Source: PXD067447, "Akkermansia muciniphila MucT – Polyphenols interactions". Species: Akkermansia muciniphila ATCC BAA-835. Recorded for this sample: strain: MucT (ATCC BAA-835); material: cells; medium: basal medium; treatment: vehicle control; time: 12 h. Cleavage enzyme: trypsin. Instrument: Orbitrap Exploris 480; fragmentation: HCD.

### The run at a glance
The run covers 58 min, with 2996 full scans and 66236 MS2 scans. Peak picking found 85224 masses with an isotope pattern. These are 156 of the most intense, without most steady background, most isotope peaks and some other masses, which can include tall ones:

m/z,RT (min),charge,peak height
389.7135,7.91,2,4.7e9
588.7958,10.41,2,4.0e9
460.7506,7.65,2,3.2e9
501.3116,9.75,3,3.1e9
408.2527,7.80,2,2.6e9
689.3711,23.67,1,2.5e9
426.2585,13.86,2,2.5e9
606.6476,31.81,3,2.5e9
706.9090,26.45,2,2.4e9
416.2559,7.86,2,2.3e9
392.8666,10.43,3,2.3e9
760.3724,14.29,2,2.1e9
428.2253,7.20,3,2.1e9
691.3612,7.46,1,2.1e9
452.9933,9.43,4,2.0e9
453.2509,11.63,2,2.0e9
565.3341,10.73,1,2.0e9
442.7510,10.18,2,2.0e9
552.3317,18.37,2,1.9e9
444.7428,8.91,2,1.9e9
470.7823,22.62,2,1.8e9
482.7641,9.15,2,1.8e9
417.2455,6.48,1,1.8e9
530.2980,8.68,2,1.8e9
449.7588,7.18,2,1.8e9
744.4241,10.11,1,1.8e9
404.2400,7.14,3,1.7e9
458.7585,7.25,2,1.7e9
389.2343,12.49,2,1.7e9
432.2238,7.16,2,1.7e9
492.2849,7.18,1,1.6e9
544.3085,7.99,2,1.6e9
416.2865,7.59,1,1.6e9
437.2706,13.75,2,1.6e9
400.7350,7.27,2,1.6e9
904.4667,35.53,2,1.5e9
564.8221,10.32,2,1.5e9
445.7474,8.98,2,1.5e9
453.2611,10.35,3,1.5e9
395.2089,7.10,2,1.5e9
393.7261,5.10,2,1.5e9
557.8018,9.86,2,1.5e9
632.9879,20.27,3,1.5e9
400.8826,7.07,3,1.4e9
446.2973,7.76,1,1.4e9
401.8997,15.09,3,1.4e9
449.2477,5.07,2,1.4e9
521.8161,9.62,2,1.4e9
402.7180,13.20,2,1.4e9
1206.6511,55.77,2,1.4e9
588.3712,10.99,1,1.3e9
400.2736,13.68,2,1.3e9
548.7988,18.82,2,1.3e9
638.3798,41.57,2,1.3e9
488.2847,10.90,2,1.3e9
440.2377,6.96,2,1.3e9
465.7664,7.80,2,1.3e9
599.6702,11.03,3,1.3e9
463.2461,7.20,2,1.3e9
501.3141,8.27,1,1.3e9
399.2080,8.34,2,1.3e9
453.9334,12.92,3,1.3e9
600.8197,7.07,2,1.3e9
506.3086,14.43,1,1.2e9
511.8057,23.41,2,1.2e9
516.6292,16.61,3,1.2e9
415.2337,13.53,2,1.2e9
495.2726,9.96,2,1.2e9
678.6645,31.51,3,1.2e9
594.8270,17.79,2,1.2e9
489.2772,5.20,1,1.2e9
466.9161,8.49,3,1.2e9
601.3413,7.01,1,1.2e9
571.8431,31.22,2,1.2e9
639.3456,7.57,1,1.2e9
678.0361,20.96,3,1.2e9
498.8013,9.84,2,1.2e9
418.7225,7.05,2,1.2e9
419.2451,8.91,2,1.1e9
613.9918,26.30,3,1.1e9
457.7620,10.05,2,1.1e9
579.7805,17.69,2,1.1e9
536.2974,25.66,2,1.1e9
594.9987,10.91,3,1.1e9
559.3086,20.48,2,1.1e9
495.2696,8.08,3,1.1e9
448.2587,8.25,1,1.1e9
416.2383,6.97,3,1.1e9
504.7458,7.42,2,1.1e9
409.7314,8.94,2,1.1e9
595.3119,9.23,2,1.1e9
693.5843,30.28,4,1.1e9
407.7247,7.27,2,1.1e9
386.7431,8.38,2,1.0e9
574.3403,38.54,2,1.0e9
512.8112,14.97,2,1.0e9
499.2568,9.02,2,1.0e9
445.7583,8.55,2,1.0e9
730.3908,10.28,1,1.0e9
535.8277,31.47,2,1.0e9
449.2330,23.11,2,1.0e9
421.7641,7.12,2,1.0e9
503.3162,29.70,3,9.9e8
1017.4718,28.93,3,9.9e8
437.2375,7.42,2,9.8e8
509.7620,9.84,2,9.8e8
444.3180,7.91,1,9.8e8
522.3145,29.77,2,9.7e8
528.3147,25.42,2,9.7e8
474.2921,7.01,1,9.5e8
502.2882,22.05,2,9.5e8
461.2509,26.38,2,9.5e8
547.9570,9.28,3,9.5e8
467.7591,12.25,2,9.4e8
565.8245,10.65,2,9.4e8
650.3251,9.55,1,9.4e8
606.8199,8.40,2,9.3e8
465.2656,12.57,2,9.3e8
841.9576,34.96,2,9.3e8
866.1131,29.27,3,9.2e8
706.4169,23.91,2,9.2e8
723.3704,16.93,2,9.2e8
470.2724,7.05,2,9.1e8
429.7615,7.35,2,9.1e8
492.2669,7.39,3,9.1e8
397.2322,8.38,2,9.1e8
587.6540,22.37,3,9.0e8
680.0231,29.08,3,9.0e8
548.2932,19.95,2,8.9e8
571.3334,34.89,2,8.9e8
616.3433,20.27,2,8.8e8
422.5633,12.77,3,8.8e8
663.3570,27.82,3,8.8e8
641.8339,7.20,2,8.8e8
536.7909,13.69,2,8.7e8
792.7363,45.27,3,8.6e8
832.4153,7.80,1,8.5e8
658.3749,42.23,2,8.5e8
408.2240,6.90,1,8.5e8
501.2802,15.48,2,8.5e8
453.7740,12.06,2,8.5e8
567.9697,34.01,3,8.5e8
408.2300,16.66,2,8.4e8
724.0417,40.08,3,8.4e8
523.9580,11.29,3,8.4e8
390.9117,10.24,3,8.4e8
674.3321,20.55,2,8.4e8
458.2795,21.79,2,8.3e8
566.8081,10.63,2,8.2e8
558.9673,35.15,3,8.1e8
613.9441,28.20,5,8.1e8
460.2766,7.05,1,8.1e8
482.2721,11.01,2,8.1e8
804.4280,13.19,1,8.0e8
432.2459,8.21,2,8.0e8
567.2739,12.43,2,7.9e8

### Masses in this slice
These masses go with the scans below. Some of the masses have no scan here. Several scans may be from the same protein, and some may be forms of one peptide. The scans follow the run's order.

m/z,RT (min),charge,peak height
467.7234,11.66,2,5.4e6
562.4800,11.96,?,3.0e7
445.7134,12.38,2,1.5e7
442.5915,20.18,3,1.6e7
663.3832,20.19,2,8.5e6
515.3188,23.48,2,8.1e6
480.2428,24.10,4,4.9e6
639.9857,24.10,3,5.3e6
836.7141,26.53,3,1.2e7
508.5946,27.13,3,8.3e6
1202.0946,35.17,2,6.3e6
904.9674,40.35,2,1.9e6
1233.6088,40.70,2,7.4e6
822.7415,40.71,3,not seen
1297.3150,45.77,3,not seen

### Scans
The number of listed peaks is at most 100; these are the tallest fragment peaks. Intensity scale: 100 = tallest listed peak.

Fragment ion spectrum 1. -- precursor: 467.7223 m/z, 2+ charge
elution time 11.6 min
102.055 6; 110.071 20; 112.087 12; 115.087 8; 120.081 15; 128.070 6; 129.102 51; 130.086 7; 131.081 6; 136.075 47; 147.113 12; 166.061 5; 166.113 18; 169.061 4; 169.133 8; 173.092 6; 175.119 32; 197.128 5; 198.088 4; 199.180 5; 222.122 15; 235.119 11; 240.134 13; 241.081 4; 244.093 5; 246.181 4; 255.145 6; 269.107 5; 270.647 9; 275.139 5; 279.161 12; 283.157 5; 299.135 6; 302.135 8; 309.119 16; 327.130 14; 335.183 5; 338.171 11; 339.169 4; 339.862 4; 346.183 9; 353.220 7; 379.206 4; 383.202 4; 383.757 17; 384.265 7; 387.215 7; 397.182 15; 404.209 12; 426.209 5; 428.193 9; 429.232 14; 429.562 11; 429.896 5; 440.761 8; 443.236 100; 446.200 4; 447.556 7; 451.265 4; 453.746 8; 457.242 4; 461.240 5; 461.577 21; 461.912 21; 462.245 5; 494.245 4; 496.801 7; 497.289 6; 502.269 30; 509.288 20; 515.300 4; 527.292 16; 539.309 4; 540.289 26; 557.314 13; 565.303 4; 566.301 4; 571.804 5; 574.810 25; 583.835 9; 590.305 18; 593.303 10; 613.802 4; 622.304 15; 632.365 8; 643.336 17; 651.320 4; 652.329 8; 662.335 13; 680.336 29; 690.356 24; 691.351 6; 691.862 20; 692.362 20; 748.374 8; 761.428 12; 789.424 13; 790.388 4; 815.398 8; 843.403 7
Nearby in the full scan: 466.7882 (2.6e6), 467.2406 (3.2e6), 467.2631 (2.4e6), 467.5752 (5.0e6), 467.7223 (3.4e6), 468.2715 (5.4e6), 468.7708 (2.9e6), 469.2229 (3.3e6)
Call: EGGTFPGGGR 99%
Protein: Outer membrane autotransporter barrel domain protein (Amuc_0584, B2UPE4)
Matched peaks: 102.06 a1, 112.09 Imm-R-NH3, 120.08 Imm-F, 169.06 b2-H2O, 175.12 y1, 222.12 y5^2, 244.09 b3, 327.13 b4-H2O, 346.18 y4, 426.21 y5-NH3, 443.24 y5, 590.31 y6, 691.35 y7, 748.37 y8

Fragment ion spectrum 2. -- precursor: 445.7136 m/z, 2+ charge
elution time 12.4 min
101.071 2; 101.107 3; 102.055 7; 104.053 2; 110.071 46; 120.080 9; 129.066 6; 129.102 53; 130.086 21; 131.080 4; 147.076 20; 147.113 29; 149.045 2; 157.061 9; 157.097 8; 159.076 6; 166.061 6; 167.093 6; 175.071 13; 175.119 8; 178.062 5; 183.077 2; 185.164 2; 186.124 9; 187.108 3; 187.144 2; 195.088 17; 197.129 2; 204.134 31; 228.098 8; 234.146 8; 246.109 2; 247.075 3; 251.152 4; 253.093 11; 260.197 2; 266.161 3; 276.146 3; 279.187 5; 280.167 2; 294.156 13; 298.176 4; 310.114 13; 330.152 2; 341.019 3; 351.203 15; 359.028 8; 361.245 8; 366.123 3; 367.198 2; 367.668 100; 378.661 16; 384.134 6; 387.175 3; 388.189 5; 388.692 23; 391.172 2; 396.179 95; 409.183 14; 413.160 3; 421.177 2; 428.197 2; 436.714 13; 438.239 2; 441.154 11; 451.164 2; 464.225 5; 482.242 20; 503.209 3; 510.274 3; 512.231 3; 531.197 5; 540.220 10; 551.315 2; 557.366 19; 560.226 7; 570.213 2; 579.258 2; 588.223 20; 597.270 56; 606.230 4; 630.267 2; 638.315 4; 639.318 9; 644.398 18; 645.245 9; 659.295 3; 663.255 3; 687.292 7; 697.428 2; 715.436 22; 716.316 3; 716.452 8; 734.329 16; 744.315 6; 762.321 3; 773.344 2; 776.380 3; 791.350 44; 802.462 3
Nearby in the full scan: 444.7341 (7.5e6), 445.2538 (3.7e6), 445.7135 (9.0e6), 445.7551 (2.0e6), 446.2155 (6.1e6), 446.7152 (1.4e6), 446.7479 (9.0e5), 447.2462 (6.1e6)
Call: VGHDMFGK 99%
Protein: PfkB domain protein (Amuc_0075, B2ULD1)
Matched peaks: 101.11 Imm-K, 104.05 Imm-M, 110.07 Imm-H, 120.08 Imm-F, 129.10 a2, 130.09 y1-NH3, 147.11 y1, 157.10 b2, 167.09 internal-GH-CO, 186.12 y2-H2O, 187.11 y2-NH3, 195.09 internal-GH, 204.13 y2, 247.08 internal-DM, 253.09 internal-HD, 266.16 a3, 276.15 b3-H2O, 294.16 b3, 310.11 internal-GHD, 351.20 y3, 367.67 y6^2, 384.13 internal-HDM, 387.18 y7-H2O^2, 391.17 b4-H2O, 396.18 y7^2, 409.18 b4, 441.15 internal-GHDM, 451.16 internal-DMFG, 482.24 y4, 512.23 a5, 540.22 b5, 579.26 y5-H2O, 597.27 y5, 659.30 a6, 687.29 b6, 716.32 y6-H2O, 734.33 y6, 744.32 b7, 773.34 y7-H2O, 791.35 y7
Probable second peptide in the scan: SSASPVTIK (2+), giving 175.07 b2, 246.11 b3, 260.20 y2, 361.25 y3, 557.37 y5, 644.40 y6, 715.44 y7, 802.46 y8

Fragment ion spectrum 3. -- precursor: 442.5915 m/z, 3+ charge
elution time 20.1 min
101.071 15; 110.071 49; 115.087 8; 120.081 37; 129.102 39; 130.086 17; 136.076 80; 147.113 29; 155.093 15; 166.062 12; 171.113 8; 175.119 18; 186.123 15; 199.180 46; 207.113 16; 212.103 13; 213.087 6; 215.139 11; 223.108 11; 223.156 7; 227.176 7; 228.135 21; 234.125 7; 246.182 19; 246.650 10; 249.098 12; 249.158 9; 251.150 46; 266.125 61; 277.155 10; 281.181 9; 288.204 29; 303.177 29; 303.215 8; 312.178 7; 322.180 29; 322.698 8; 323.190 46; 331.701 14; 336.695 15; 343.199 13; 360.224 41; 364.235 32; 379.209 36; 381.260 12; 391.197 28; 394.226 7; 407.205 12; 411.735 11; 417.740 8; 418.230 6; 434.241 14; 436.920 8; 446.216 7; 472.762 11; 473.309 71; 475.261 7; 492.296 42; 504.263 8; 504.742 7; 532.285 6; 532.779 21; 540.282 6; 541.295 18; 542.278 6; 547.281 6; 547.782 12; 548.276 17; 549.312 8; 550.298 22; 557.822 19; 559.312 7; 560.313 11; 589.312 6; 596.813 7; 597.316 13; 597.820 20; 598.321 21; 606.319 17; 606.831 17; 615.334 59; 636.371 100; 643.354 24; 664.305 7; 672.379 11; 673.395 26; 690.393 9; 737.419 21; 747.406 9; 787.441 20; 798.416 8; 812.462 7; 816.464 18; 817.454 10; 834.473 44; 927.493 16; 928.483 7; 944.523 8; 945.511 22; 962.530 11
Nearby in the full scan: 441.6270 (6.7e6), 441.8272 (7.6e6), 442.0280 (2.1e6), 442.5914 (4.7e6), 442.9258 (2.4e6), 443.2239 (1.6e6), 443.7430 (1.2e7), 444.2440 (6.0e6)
Call: LIHQPTYLNVK 99%
Protein: PfkB domain protein (Amuc_0075, B2ULD1)
Matched peaks: 101.07 Imm-Q, 110.07 Imm-H, 129.10 y1-H2O, 130.09 y1-NH3, 136.08 Imm-Y, 147.11 y1, 199.18 a2, 223.16 internal-IH-CO, 227.18 b2, 228.14 internal-LN, 246.18 y2, 246.65 b4^2, 249.16 internal-YL-CO, 251.15 internal-IH, 266.13 internal-HQ, 277.16 internal-YL, 336.70 b6-H2O^2, 343.20 y3-NH3, 360.22 y3, 364.24 b3, 379.21 internal-IHQ, 391.20 internal-YLN, 417.74 y7^2, 418.23 b7-H2O^2, 436.92 precursor-NH3^3, 472.76 y8-H2O^2, 473.31 y4, 475.26 b4-NH3, 492.30 b4, 532.29 b9-NH3^2, 541.30 y9-H2O^2, 550.30 y9^2, 598.32 y10-NH3^2, 636.37 y5, 672.38 b6-H2O, 690.39 b6, 737.42 y6, 816.46 y7-H2O, 834.47 y7, 944.52 y8-H2O, 945.51 y8-NH3, 962.53 y8

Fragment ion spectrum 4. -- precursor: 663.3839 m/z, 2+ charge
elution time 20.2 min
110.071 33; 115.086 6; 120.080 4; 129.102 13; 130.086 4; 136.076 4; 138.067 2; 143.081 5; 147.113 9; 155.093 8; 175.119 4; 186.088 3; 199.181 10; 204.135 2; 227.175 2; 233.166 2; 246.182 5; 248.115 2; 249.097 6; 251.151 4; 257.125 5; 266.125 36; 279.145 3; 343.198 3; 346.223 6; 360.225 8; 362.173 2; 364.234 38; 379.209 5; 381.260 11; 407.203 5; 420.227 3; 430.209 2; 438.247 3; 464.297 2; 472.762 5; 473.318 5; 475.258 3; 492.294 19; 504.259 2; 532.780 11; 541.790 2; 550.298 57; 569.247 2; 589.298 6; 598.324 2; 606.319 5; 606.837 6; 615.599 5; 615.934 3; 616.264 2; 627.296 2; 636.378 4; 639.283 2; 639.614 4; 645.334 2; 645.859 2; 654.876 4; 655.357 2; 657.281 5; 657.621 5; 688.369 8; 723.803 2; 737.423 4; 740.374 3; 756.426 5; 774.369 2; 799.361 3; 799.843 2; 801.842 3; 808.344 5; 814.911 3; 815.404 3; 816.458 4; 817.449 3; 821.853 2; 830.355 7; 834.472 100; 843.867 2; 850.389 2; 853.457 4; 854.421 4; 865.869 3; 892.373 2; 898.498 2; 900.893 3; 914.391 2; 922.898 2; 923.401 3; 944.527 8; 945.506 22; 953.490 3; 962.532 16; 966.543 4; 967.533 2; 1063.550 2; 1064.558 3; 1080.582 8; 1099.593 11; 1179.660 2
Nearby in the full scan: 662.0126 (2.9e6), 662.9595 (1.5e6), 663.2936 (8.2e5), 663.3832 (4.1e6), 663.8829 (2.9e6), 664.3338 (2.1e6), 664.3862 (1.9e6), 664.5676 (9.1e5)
The same neutral mass as scan 3, at another charge and at about the same time. Shared peaks include scan 3's y1, y2, y3, y5, y6, y7, y8 and y9^2.
Call: LIHQPTYLNVK 99%
Protein: PfkB domain protein (Amuc_0075, B2ULD1)
Matched peaks: 110.07 Imm-H, 129.10 y1-H2O, 130.09 y1-NH3, 136.08 Imm-Y, 147.11 y1, 199.18 a2, 227.18 b2, 246.18 y2, 251.15 internal-IH, 266.13 internal-HQ, 343.20 y3-NH3, 346.22 b3-H2O, 360.23 y3, 362.17 internal-PTY, 364.23 b3, 379.21 internal-IHQ, 464.30 a4, 472.76 y8-H2O^2, 475.26 internal-PTYL, 492.29 b4, 541.79 y9-NH3^2, 550.30 y9^2, 589.30 internal-PTYLN, 598.32 y10-NH3^2, 606.84 y10^2, 636.38 y5, 654.88 precursor-NH3^2, 688.37 internal-PTYLNV, 737.42 y6, 816.46 y7-H2O, 817.45 y7-NH3, 834.47 y7, 853.46 b7, 944.53 y8-H2O, 945.51 y8-NH3, 962.53 y8, 966.54 b8, 1063.55 b9-NH3, 1080.58 b9, 1099.59 y9, 1179.66 b10

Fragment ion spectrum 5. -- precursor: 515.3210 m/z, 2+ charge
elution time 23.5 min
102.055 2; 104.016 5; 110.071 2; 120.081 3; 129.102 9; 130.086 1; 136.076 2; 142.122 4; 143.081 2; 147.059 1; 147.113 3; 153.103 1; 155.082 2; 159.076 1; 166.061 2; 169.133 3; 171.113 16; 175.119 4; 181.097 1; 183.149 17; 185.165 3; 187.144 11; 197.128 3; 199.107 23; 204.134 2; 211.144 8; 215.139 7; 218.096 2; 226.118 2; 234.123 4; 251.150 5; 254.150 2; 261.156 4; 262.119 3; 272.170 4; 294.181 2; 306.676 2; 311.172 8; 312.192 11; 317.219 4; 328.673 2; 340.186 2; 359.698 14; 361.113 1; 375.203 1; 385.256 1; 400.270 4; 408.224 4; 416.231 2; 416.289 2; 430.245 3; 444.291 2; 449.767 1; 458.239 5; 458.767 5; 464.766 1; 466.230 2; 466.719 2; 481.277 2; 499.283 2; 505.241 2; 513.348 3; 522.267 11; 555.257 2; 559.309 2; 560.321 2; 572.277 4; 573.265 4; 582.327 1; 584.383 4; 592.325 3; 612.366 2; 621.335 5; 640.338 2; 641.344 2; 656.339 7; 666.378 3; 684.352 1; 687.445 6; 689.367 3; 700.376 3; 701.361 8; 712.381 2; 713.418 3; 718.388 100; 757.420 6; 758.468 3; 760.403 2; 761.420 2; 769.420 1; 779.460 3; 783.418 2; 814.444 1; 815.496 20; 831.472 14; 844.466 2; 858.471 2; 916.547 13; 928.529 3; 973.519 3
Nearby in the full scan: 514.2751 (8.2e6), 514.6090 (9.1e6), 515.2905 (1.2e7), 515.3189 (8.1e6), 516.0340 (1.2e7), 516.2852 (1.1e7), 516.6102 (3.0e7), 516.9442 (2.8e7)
Call: ITGAGTLVLGK 99%
Protein: Outer membrane autotransporter barrel domain protein (Amuc_0584, B2UPE4)
Matched peaks: 129.10 y1-H2O, 130.09 y1-NH3, 147.11 y1, 187.14 a2, 197.13 b2-H2O, 204.13 y2, 215.14 b2, 254.15 b3-H2O, 317.22 y3, 416.29 y4, 449.77 y10-H2O^2, 687.45 y7, 713.42 b8, 758.47 y8, 815.50 y9, 916.55 y10
Probable second peptide in the scan: TPIPVNFNK (2+), giving 199.11 b2, 261.16 y2, 312.19 b3, 408.22 y3, 522.27 y4, 621.34 y5, 718.39 y6, 769.42 b7, 831.47 y7, 928.53 y8

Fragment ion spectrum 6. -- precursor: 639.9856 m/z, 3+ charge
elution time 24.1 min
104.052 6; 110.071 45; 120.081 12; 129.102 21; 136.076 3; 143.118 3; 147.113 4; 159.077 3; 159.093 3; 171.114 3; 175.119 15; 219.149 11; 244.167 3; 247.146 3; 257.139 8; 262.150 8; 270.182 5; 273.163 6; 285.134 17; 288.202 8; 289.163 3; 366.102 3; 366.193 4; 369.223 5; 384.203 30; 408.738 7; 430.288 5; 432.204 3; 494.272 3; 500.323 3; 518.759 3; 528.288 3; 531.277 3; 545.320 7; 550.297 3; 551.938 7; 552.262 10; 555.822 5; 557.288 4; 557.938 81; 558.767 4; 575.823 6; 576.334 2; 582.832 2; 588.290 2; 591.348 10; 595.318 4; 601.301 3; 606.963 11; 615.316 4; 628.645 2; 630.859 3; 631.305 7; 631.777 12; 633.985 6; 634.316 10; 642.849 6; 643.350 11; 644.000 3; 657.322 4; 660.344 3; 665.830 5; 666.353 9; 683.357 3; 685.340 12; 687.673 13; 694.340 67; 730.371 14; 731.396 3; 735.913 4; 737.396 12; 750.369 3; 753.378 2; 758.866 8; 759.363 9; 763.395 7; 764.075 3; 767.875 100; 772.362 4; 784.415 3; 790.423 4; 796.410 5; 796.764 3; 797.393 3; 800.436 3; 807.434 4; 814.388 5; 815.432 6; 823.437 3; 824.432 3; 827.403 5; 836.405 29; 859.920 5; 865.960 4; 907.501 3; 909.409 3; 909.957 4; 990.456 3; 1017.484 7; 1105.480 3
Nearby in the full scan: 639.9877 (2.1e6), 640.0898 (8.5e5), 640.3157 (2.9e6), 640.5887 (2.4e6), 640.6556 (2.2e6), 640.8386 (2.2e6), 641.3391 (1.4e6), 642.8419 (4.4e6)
Call: VFHFGTISMTHDDVRR 99%
Protein: PfkB domain protein (Amuc_0075, B2ULD1)
Matched peaks: 104.05 Imm-M, 110.07 Imm-H, 120.08 Imm-F, 159.08 internal-GT, 175.12 y1, 219.15 a2, 247.15 b2, 257.14 internal-FH-CO, 273.16 y4^2, 285.13 internal-FH, 366.19 b3-H2O, 384.20 b3, 430.29 y3, 432.20 internal-FHF, 528.29 y4-NH3, 531.28 b4, 545.32 y4, 552.26 b10-H2O^2, 557.94 y14^3, 558.77 y9^2, 588.29 b5, 606.96 y15^3, 615.32 y10^2, 633.99 precursor-H2O^3, 634.32 precursor-NH3^3, 657.32 y11-NH3^2, 660.34 y5, 665.83 y11^2, 685.34 y12-H2O^2, 694.34 y12^2, 758.87 y13-H2O^2, 759.36 y13-NH3^2, 767.88 y13^2, 784.42 b7-H2O, 797.39 y6, 827.40 y14-H2O^2, 836.41 y14^2, 909.96 y15^2

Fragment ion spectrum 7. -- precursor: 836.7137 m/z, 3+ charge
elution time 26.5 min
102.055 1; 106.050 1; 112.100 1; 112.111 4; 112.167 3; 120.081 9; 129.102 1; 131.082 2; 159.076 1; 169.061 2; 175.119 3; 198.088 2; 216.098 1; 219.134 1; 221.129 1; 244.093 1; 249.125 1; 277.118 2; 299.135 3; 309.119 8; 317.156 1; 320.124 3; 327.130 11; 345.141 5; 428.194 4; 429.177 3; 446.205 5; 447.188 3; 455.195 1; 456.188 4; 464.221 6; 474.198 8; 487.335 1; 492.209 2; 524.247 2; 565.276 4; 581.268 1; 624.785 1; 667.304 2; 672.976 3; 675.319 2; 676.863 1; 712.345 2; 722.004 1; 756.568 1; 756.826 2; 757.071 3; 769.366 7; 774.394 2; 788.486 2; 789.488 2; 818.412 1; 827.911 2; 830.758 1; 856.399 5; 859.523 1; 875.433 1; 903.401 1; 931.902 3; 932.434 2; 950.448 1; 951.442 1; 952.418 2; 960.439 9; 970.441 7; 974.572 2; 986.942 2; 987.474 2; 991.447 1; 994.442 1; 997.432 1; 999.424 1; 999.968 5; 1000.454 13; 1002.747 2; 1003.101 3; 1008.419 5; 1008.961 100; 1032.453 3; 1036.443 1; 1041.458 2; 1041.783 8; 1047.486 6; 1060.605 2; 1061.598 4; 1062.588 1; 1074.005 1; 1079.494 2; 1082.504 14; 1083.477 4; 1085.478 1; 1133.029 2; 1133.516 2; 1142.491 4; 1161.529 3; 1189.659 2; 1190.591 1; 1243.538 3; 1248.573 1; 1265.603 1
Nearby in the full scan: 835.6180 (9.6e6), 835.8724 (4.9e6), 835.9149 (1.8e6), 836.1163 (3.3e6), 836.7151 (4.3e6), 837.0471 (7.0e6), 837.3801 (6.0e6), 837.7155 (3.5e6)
Against scan 1, this peptide measures about 1573.69 Da heavier. Recurring here: that scan's b3 and y1. Shifted by that mass, divided by the ion's charge: scan 1's y5^2 to 1008.96 (y20^2 here).
Call: EGGTFPGGGRYSVTGDNSGFTGTMR 99%
Protein: Outer membrane autotransporter barrel domain protein (Amuc_0584, B2UPE4)
Matched peaks: 102.06 a1, 120.08 Imm-F, 159.08 a2, 169.06 b2-H2O, 175.12 y1, 216.10 a3, 221.13 internal-TF-CO, 244.09 b3, 249.13 internal-TF, 327.13 b4-H2O, 345.14 b4, 474.20 b5-H2O, 492.21 b5, 565.28 y5, 624.79 b13-NH3^2, 712.35 y6, 769.37 y7, 856.40 y8, 960.44 y19^2, 970.44 y9, 999.97 y20-H2O^2, 1000.45 y20-NH3^2, 1008.96 y20^2, 1079.49 b11, 1082.50 y21^2, 1085.48 y10, 1133.03 y22^2, 1142.49 y11, 1161.53 y23^2, 1243.54 y12, 1248.57 b13-NH3, 1265.60 b13

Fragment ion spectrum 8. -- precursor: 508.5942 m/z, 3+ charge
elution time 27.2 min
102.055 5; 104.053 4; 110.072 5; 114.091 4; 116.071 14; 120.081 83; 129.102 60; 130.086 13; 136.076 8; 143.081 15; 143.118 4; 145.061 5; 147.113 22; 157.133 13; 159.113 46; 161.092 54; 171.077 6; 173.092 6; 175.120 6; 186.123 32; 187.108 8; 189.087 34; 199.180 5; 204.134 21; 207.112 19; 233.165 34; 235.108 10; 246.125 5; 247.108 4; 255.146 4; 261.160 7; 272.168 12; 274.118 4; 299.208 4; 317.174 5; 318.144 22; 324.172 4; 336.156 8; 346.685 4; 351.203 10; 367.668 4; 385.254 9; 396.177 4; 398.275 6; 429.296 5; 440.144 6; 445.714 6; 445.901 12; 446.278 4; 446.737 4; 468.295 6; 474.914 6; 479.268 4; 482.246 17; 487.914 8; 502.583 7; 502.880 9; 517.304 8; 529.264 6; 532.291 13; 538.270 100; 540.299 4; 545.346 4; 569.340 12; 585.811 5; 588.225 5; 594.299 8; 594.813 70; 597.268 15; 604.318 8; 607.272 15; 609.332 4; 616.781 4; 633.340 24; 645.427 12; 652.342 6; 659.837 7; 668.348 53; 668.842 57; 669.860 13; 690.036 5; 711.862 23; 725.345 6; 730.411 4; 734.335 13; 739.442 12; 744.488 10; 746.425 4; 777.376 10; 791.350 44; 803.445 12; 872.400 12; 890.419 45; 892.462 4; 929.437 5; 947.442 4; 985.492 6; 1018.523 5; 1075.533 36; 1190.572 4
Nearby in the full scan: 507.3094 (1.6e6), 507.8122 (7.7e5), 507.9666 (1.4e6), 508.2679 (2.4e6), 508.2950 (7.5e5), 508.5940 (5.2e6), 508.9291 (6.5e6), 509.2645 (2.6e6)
Compared with scan 2, this peptide measures about 633.35 Da heavier. Shared peaks include scan 2's y2, y3, y4, y5, y6, y6^2, y7 and y7^2.
Call: TSFIGKVGHDMFGK 99%
Protein: PfkB domain protein (Amuc_0075, B2ULD1)
Matched peaks: 104.05 Imm-M, 110.07 Imm-H, 120.08 Imm-F, 129.10 y1-H2O, 130.09 y1-NH3, 147.11 y1, 161.09 a2, 171.08 b2-H2O, 186.12 y2-H2O, 187.11 y2-NH3, 189.09 b2, 204.13 y2, 207.11 internal-SF-CO, 233.17 internal-FI-CO, 235.11 internal-SF, 261.16 internal-FI, 299.21 internal-IGK, 318.14 b3-H2O, 336.16 b3, 351.20 y3, 367.67 y6^2, 396.18 y7^2, 398.28 internal-IGKV, 445.71 y8^2, 445.90 y12^3, 446.28 internal-FIGK, 474.91 y13^3, 482.25 y4, 529.26 y10-H2O^2, 538.27 y10^2, 585.81 y11-H2O^2, 594.81 y11^2, 597.27 y5, 659.84 y12-NH3^2, 668.35 y12^2, 711.86 y13^2, 734.34 y6, 791.35 y7, 872.40 y8-H2O, 890.42 y8, 1075.53 y10

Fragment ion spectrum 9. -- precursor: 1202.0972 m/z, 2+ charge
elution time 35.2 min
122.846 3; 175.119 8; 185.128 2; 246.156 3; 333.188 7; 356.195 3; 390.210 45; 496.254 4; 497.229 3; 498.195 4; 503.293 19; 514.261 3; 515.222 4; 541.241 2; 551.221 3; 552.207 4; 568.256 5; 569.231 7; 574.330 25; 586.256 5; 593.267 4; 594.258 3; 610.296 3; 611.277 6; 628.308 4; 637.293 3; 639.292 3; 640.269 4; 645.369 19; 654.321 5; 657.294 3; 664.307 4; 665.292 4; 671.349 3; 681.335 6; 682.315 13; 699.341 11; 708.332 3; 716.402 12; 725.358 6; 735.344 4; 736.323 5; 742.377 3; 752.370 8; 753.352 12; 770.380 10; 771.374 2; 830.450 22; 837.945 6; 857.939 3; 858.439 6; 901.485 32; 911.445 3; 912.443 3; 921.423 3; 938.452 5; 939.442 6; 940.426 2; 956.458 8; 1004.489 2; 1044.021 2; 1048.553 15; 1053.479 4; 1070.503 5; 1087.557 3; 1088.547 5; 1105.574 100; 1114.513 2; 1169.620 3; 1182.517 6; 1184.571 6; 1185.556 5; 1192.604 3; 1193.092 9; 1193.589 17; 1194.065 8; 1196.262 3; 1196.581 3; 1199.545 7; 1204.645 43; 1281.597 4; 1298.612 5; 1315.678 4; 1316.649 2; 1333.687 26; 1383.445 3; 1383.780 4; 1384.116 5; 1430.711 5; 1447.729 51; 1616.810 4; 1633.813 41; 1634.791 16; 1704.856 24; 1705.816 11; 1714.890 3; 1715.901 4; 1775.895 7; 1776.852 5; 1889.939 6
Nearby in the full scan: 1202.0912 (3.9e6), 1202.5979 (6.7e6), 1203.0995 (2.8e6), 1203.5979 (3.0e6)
Call: LAGNGTNAAWNEVGFANAAAIGSAR 99%
Protein: Outer membrane autotransporter barrel domain protein (Amuc_0584, B2UPE4)
Matched peaks: 175.12 y1, 185.13 b2, 246.16 y2, 333.19 y3, 356.20 b4, 390.21 y4, 496.25 b6-H2O, 503.29 y5, 514.26 b6, 574.33 y6, 610.30 b7-H2O, 611.28 b7-NH3, 628.31 b7, 645.37 y7, 671.35 a8, 681.34 b8-H2O, 682.32 b8-NH3, 699.34 b8, 716.40 y8, 752.37 b9-H2O, 753.35 b9-NH3, 770.38 b9, 830.45 y9, 901.49 y10, 938.45 b10-H2O, 956.46 b10, 1048.55 y11, 1053.48 b11-NH3, 1070.50 b11, 1087.56 y12-H2O, 1088.55 y12-NH3, 1105.57 y12, 1182.52 b12-NH3, 1193.09 precursor-H2O^2, 1193.59 precursor-NH3^2, 1199.55 b12, 1204.65 y13, 1281.60 b13-NH3, 1298.61 b13, 1315.68 y14-H2O, 1316.65 y14-NH3, 1333.69 y14, 1430.71 y15-NH3, 1447.73 y15, 1633.81 y16, 1704.86 y17, 1775.90 y18, 1889.94 y19

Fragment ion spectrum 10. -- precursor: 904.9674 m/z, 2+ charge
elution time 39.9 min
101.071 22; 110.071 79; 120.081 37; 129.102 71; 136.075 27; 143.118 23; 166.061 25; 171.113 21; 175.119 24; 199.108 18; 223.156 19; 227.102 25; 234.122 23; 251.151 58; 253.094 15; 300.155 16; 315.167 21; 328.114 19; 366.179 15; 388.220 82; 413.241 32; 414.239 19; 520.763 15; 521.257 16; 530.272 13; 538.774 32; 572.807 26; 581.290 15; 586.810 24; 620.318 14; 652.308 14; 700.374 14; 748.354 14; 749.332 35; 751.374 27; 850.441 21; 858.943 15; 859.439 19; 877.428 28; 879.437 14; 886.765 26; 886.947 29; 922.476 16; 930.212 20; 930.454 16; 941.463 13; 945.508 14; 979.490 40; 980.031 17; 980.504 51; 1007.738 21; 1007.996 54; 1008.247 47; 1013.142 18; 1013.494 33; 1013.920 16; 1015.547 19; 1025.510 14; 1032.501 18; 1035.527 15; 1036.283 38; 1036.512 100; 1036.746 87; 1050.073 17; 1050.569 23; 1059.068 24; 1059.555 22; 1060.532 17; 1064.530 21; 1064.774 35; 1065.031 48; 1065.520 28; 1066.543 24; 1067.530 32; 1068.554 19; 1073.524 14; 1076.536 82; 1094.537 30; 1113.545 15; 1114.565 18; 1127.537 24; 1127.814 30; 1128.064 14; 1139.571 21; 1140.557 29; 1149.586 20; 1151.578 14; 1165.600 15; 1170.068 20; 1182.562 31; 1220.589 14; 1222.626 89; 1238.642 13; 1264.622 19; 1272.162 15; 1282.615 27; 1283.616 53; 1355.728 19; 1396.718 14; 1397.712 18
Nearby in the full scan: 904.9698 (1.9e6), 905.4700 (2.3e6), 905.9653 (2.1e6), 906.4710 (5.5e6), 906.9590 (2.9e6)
Call: IGIEITDSPYVVTNMR at M+1 80%
Protein: Phosphoenolpyruvate carboxykinase [GTP] (pckG, B2URF0), if the peptide is right
Matched peaks: 136.08 Imm-Y, 143.12 a2, 171.11 b2, 175.12 y1, 413.24 b4, 521.26 y4, 620.32 y5, 1066.54 y9, 1264.62 y11-H2O, 1282.62 y11, 1283.62 y11 iso1

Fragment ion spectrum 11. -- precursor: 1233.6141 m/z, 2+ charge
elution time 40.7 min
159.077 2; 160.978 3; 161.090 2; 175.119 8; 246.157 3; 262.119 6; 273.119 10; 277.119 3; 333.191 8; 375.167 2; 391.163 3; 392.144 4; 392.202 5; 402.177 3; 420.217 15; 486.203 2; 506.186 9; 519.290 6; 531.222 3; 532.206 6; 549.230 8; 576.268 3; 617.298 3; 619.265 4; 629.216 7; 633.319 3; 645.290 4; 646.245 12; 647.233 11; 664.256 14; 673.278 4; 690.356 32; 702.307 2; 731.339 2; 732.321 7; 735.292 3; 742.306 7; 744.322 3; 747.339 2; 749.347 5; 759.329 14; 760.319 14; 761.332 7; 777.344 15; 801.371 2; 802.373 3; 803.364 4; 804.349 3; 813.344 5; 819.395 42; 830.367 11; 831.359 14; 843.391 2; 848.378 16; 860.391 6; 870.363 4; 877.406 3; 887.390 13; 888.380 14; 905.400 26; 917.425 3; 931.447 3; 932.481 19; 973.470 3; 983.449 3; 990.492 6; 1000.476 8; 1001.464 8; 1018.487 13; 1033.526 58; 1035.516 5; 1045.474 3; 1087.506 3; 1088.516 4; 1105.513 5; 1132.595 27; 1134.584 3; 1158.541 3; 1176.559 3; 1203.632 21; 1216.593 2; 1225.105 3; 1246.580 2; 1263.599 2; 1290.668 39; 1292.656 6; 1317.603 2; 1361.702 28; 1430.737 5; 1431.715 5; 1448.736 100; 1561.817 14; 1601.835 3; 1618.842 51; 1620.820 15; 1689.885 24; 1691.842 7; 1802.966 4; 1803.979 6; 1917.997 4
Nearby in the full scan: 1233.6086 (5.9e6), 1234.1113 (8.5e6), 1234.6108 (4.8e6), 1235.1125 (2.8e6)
Call: SANFEDLAGISASAVTIEGNVSSAR 99%
Protein: Outer membrane autotransporter barrel domain protein (Amuc_0584, B2UPE4)
Matched peaks: 159.08 b2, 175.12 y1, 246.16 y2, 262.12 internal-NF, 273.12 b3, 277.12 internal-FE, 333.19 y3, 391.16 internal-NFE, 392.14 internal-FED, 402.18 b4-H2O, 420.22 y4, 506.19 internal-NFED, 519.29 y5, 531.22 b5-H2O, 532.21 b5-NH3, 549.23 b5, 646.25 b6-H2O, 647.23 b6-NH3, 664.26 b6, 690.36 y7, 749.35 a7, 759.33 b7-H2O, 760.32 b7-NH3, 777.34 b7, 802.37 y8-NH3, 819.40 y8, 830.37 b8-H2O, 831.36 b8-NH3, 848.38 b8, 877.41 a9, 887.39 b9-H2O, 888.38 b9-NH3, 905.40 b9, 932.48 y9, 990.49 a10, 1000.48 b10-H2O, 1001.46 b10-NH3, 1018.49 b10, 1033.53 y10, 1087.51 b11-H2O, 1088.52 b11-H2O iso1, 1105.51 b11, 1132.60 y11, 1158.54 b12-H2O, 1176.56 b12, 1203.63 y12, 1225.11 precursor-NH3^2, 1246.58 b13-NH3, 1263.60 b13, 1290.67 y13, 1317.60 b14-NH3, 1361.70 y14, 1430.74 y15-H2O, 1431.72 y15-NH3, 1448.74 y15, 1561.82 y16, 1601.84 y17-NH3, 1618.84 y17, 1689.89 y18, 1802.97 y19, 1803.98 y19 iso1, 1918.00 y20

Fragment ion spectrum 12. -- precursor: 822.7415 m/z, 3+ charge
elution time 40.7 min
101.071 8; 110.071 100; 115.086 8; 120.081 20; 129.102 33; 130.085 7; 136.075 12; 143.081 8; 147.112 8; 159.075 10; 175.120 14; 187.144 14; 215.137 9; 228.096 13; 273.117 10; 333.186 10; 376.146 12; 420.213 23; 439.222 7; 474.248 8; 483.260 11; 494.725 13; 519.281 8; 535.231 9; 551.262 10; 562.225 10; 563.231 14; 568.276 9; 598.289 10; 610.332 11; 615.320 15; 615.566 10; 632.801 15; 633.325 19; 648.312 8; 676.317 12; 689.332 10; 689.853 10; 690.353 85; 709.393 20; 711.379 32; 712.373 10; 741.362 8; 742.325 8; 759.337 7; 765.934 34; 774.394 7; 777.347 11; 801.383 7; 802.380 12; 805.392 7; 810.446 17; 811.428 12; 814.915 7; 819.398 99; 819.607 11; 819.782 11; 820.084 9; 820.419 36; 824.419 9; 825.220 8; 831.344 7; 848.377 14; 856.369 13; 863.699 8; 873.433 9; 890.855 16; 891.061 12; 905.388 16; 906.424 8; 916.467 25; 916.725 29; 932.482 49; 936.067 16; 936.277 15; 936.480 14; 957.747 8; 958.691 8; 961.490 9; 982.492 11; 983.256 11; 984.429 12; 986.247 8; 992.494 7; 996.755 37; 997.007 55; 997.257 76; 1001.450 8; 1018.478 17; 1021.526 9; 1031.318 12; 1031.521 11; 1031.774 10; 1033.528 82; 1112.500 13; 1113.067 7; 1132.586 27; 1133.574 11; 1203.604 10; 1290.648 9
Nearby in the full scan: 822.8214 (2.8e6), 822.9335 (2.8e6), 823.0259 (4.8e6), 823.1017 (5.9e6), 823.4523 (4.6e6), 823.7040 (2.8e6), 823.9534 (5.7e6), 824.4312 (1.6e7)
The same neutral mass as scan 11, in a different charge state and at about the same time. Shared peaks include that scan's y4, y5, y7, y8, y9, y10, y11 and y13.
Call: SANFEDLAGISASAVTIEGNVSSAR 99%
Protein: Outer membrane autotransporter barrel domain protein (Amuc_0584, B2UPE4)
Matched peaks: 120.08 Imm-F, 159.08 b2, 175.12 y1, 273.12 b3, 333.19 y3, 420.21 y4, 519.28 y5, 615.32 y6-H2O, 633.33 y6, 690.35 y7, 759.34 b7-H2O, 777.35 b7, 801.38 y8-H2O, 802.38 y8-NH3, 819.40 y8, 831.34 b8-NH3, 848.38 b8, 905.39 b9, 932.48 y9, 1001.45 b10-NH3, 1018.48 b10, 1033.53 y10, 1132.59 y11, 1203.60 y12, 1290.65 y13

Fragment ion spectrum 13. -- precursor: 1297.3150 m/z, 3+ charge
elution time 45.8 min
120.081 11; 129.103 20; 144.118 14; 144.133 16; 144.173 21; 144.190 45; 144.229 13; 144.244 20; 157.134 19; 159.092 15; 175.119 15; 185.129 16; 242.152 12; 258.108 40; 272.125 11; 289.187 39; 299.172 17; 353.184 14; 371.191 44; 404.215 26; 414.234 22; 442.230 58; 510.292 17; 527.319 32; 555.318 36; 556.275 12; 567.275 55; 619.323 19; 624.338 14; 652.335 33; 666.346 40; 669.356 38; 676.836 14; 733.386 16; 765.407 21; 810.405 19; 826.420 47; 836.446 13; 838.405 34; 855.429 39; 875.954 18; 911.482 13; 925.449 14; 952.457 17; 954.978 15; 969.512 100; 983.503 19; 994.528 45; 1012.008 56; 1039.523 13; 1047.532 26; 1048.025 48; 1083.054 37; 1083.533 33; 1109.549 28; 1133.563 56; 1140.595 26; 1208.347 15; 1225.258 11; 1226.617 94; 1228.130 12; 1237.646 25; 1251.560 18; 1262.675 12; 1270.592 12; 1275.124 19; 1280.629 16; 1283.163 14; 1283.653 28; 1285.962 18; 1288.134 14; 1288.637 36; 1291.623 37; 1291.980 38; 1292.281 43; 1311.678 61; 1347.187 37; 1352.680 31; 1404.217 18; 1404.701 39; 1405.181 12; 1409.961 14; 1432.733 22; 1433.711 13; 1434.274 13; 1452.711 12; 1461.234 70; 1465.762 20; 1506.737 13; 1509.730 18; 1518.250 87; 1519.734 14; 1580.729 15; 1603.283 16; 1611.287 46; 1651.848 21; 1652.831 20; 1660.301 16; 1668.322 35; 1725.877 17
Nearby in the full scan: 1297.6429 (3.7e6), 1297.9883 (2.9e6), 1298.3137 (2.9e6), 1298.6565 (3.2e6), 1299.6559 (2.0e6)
Call: ALGEALNWNGGNAGIWTAAGGSAVWLDKDGTAVVYDAAK 99%
Protein: Outer membrane autotransporter barrel domain protein (Amuc_0584, B2UPE4)
Matched peaks: 129.10 y1-H2O, 157.13 a2, 159.09 Imm-W, 185.13 b2, 242.15 b3, 258.11 internal-GEA, 289.19 y3, 299.17 internal-ALN, 353.18 b4-H2O, 371.19 b4, 404.22 y4, 414.23 a5, 442.23 b5, 527.32 a6, 555.32 b6, 567.28 y5, 619.32 y12^2, 652.34 b7-NH3, 666.35 y6, 669.36 b7, 676.84 y13^2, 733.39 y14^2, 765.41 y7, 826.42 y15^2, 836.45 y8, 838.41 b8-NH3, 855.43 b8, 875.95 y16^2, 911.48 y17^2, 952.46 b9-NH3, 954.98 y18^2, 983.50 y19^2, 994.53 y10, 1012.01 y20^2, 1047.53 y21^2, 1048.03 y21^2 iso1, 1083.05 y22^2, 1083.53 b11, 1109.55 y11, 1133.56 y23^2, 1226.62 y24^2, 1237.65 y12, 1251.56 b13-NH3, 1283.16 y25^2, 1291.62 precursor-NH3^3, 1311.68 y26^2, 1347.19 y27^2, 1352.68 y13, 1404.22 y28^2, 1432.73 y29^2, 1452.71 y30-NH3^2, 1461.23 y30^2, 1465.76 y14, 1509.73 y31-NH3^2, 1518.25 y31^2, 1611.29 y32^2, 1651.85 y15, 1668.32 y33^2

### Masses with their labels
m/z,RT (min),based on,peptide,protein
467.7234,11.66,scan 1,EGGTFPGGGR,Outer membrane autotransporter barrel domain protein (B2UPE4)
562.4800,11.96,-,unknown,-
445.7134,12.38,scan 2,VGHDMFGK,PfkB domain protein (B2ULD1)
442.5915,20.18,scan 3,LIHQPTYLNVK,PfkB domain protein (B2ULD1)
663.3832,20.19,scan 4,LIHQPTYLNVK,PfkB domain protein (B2ULD1)
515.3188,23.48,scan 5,ITGAGTLVLGK,Outer membrane autotransporter barrel domain protein (B2UPE4)
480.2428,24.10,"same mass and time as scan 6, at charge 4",VFHFGTISMTHDDVRR,PfkB domain protein (B2ULD1)
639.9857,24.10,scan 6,VFHFGTISMTHDDVRR,PfkB domain protein (B2ULD1)
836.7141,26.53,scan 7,EGGTFPGGGRYSVTGDNSGFTGTMR,Outer membrane autotransporter barrel domain protein (B2UPE4)
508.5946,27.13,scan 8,TSFIGKVGHDMFGK,PfkB domain protein (B2ULD1)
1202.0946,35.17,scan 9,LAGNGTNAAWNEVGFANAAAIGSAR,Outer membrane autotransporter barrel domain protein (B2UPE4)
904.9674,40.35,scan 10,IGIEITDSPYVVTNMR at M+1 (uncertain),"pckG, if the peptide is right"
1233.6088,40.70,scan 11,SANFEDLAGISASAVTIEGNVSSAR,Outer membrane autotransporter barrel domain protein (B2UPE4)
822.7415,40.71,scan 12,SANFEDLAGISASAVTIEGNVSSAR,Outer membrane autotransporter barrel domain protein (B2UPE4)
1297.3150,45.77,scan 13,ALGEALNWNGGNAGIWTAAGGSAVWLDKDGTAVVYDAAK,Outer membrane autotransporter barrel domain protein (B2UPE4)

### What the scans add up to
- Scans 1, 5, 7, 9, 11, 12 and 13: 6 peptides of Outer membrane autotransporter barrel domain protein (Amuc_0584, B2UPE4). These scans cover residues 716-779, 1002-1012 and 1014-1063 of its 2302 residues.
- Scans 2, 3, 4, 6 and 8: 4 peptides of PfkB domain protein (Amuc_0075, B2ULD1). These scans cover residues 84-97, 163-178 and 275-285 of its 355 residues.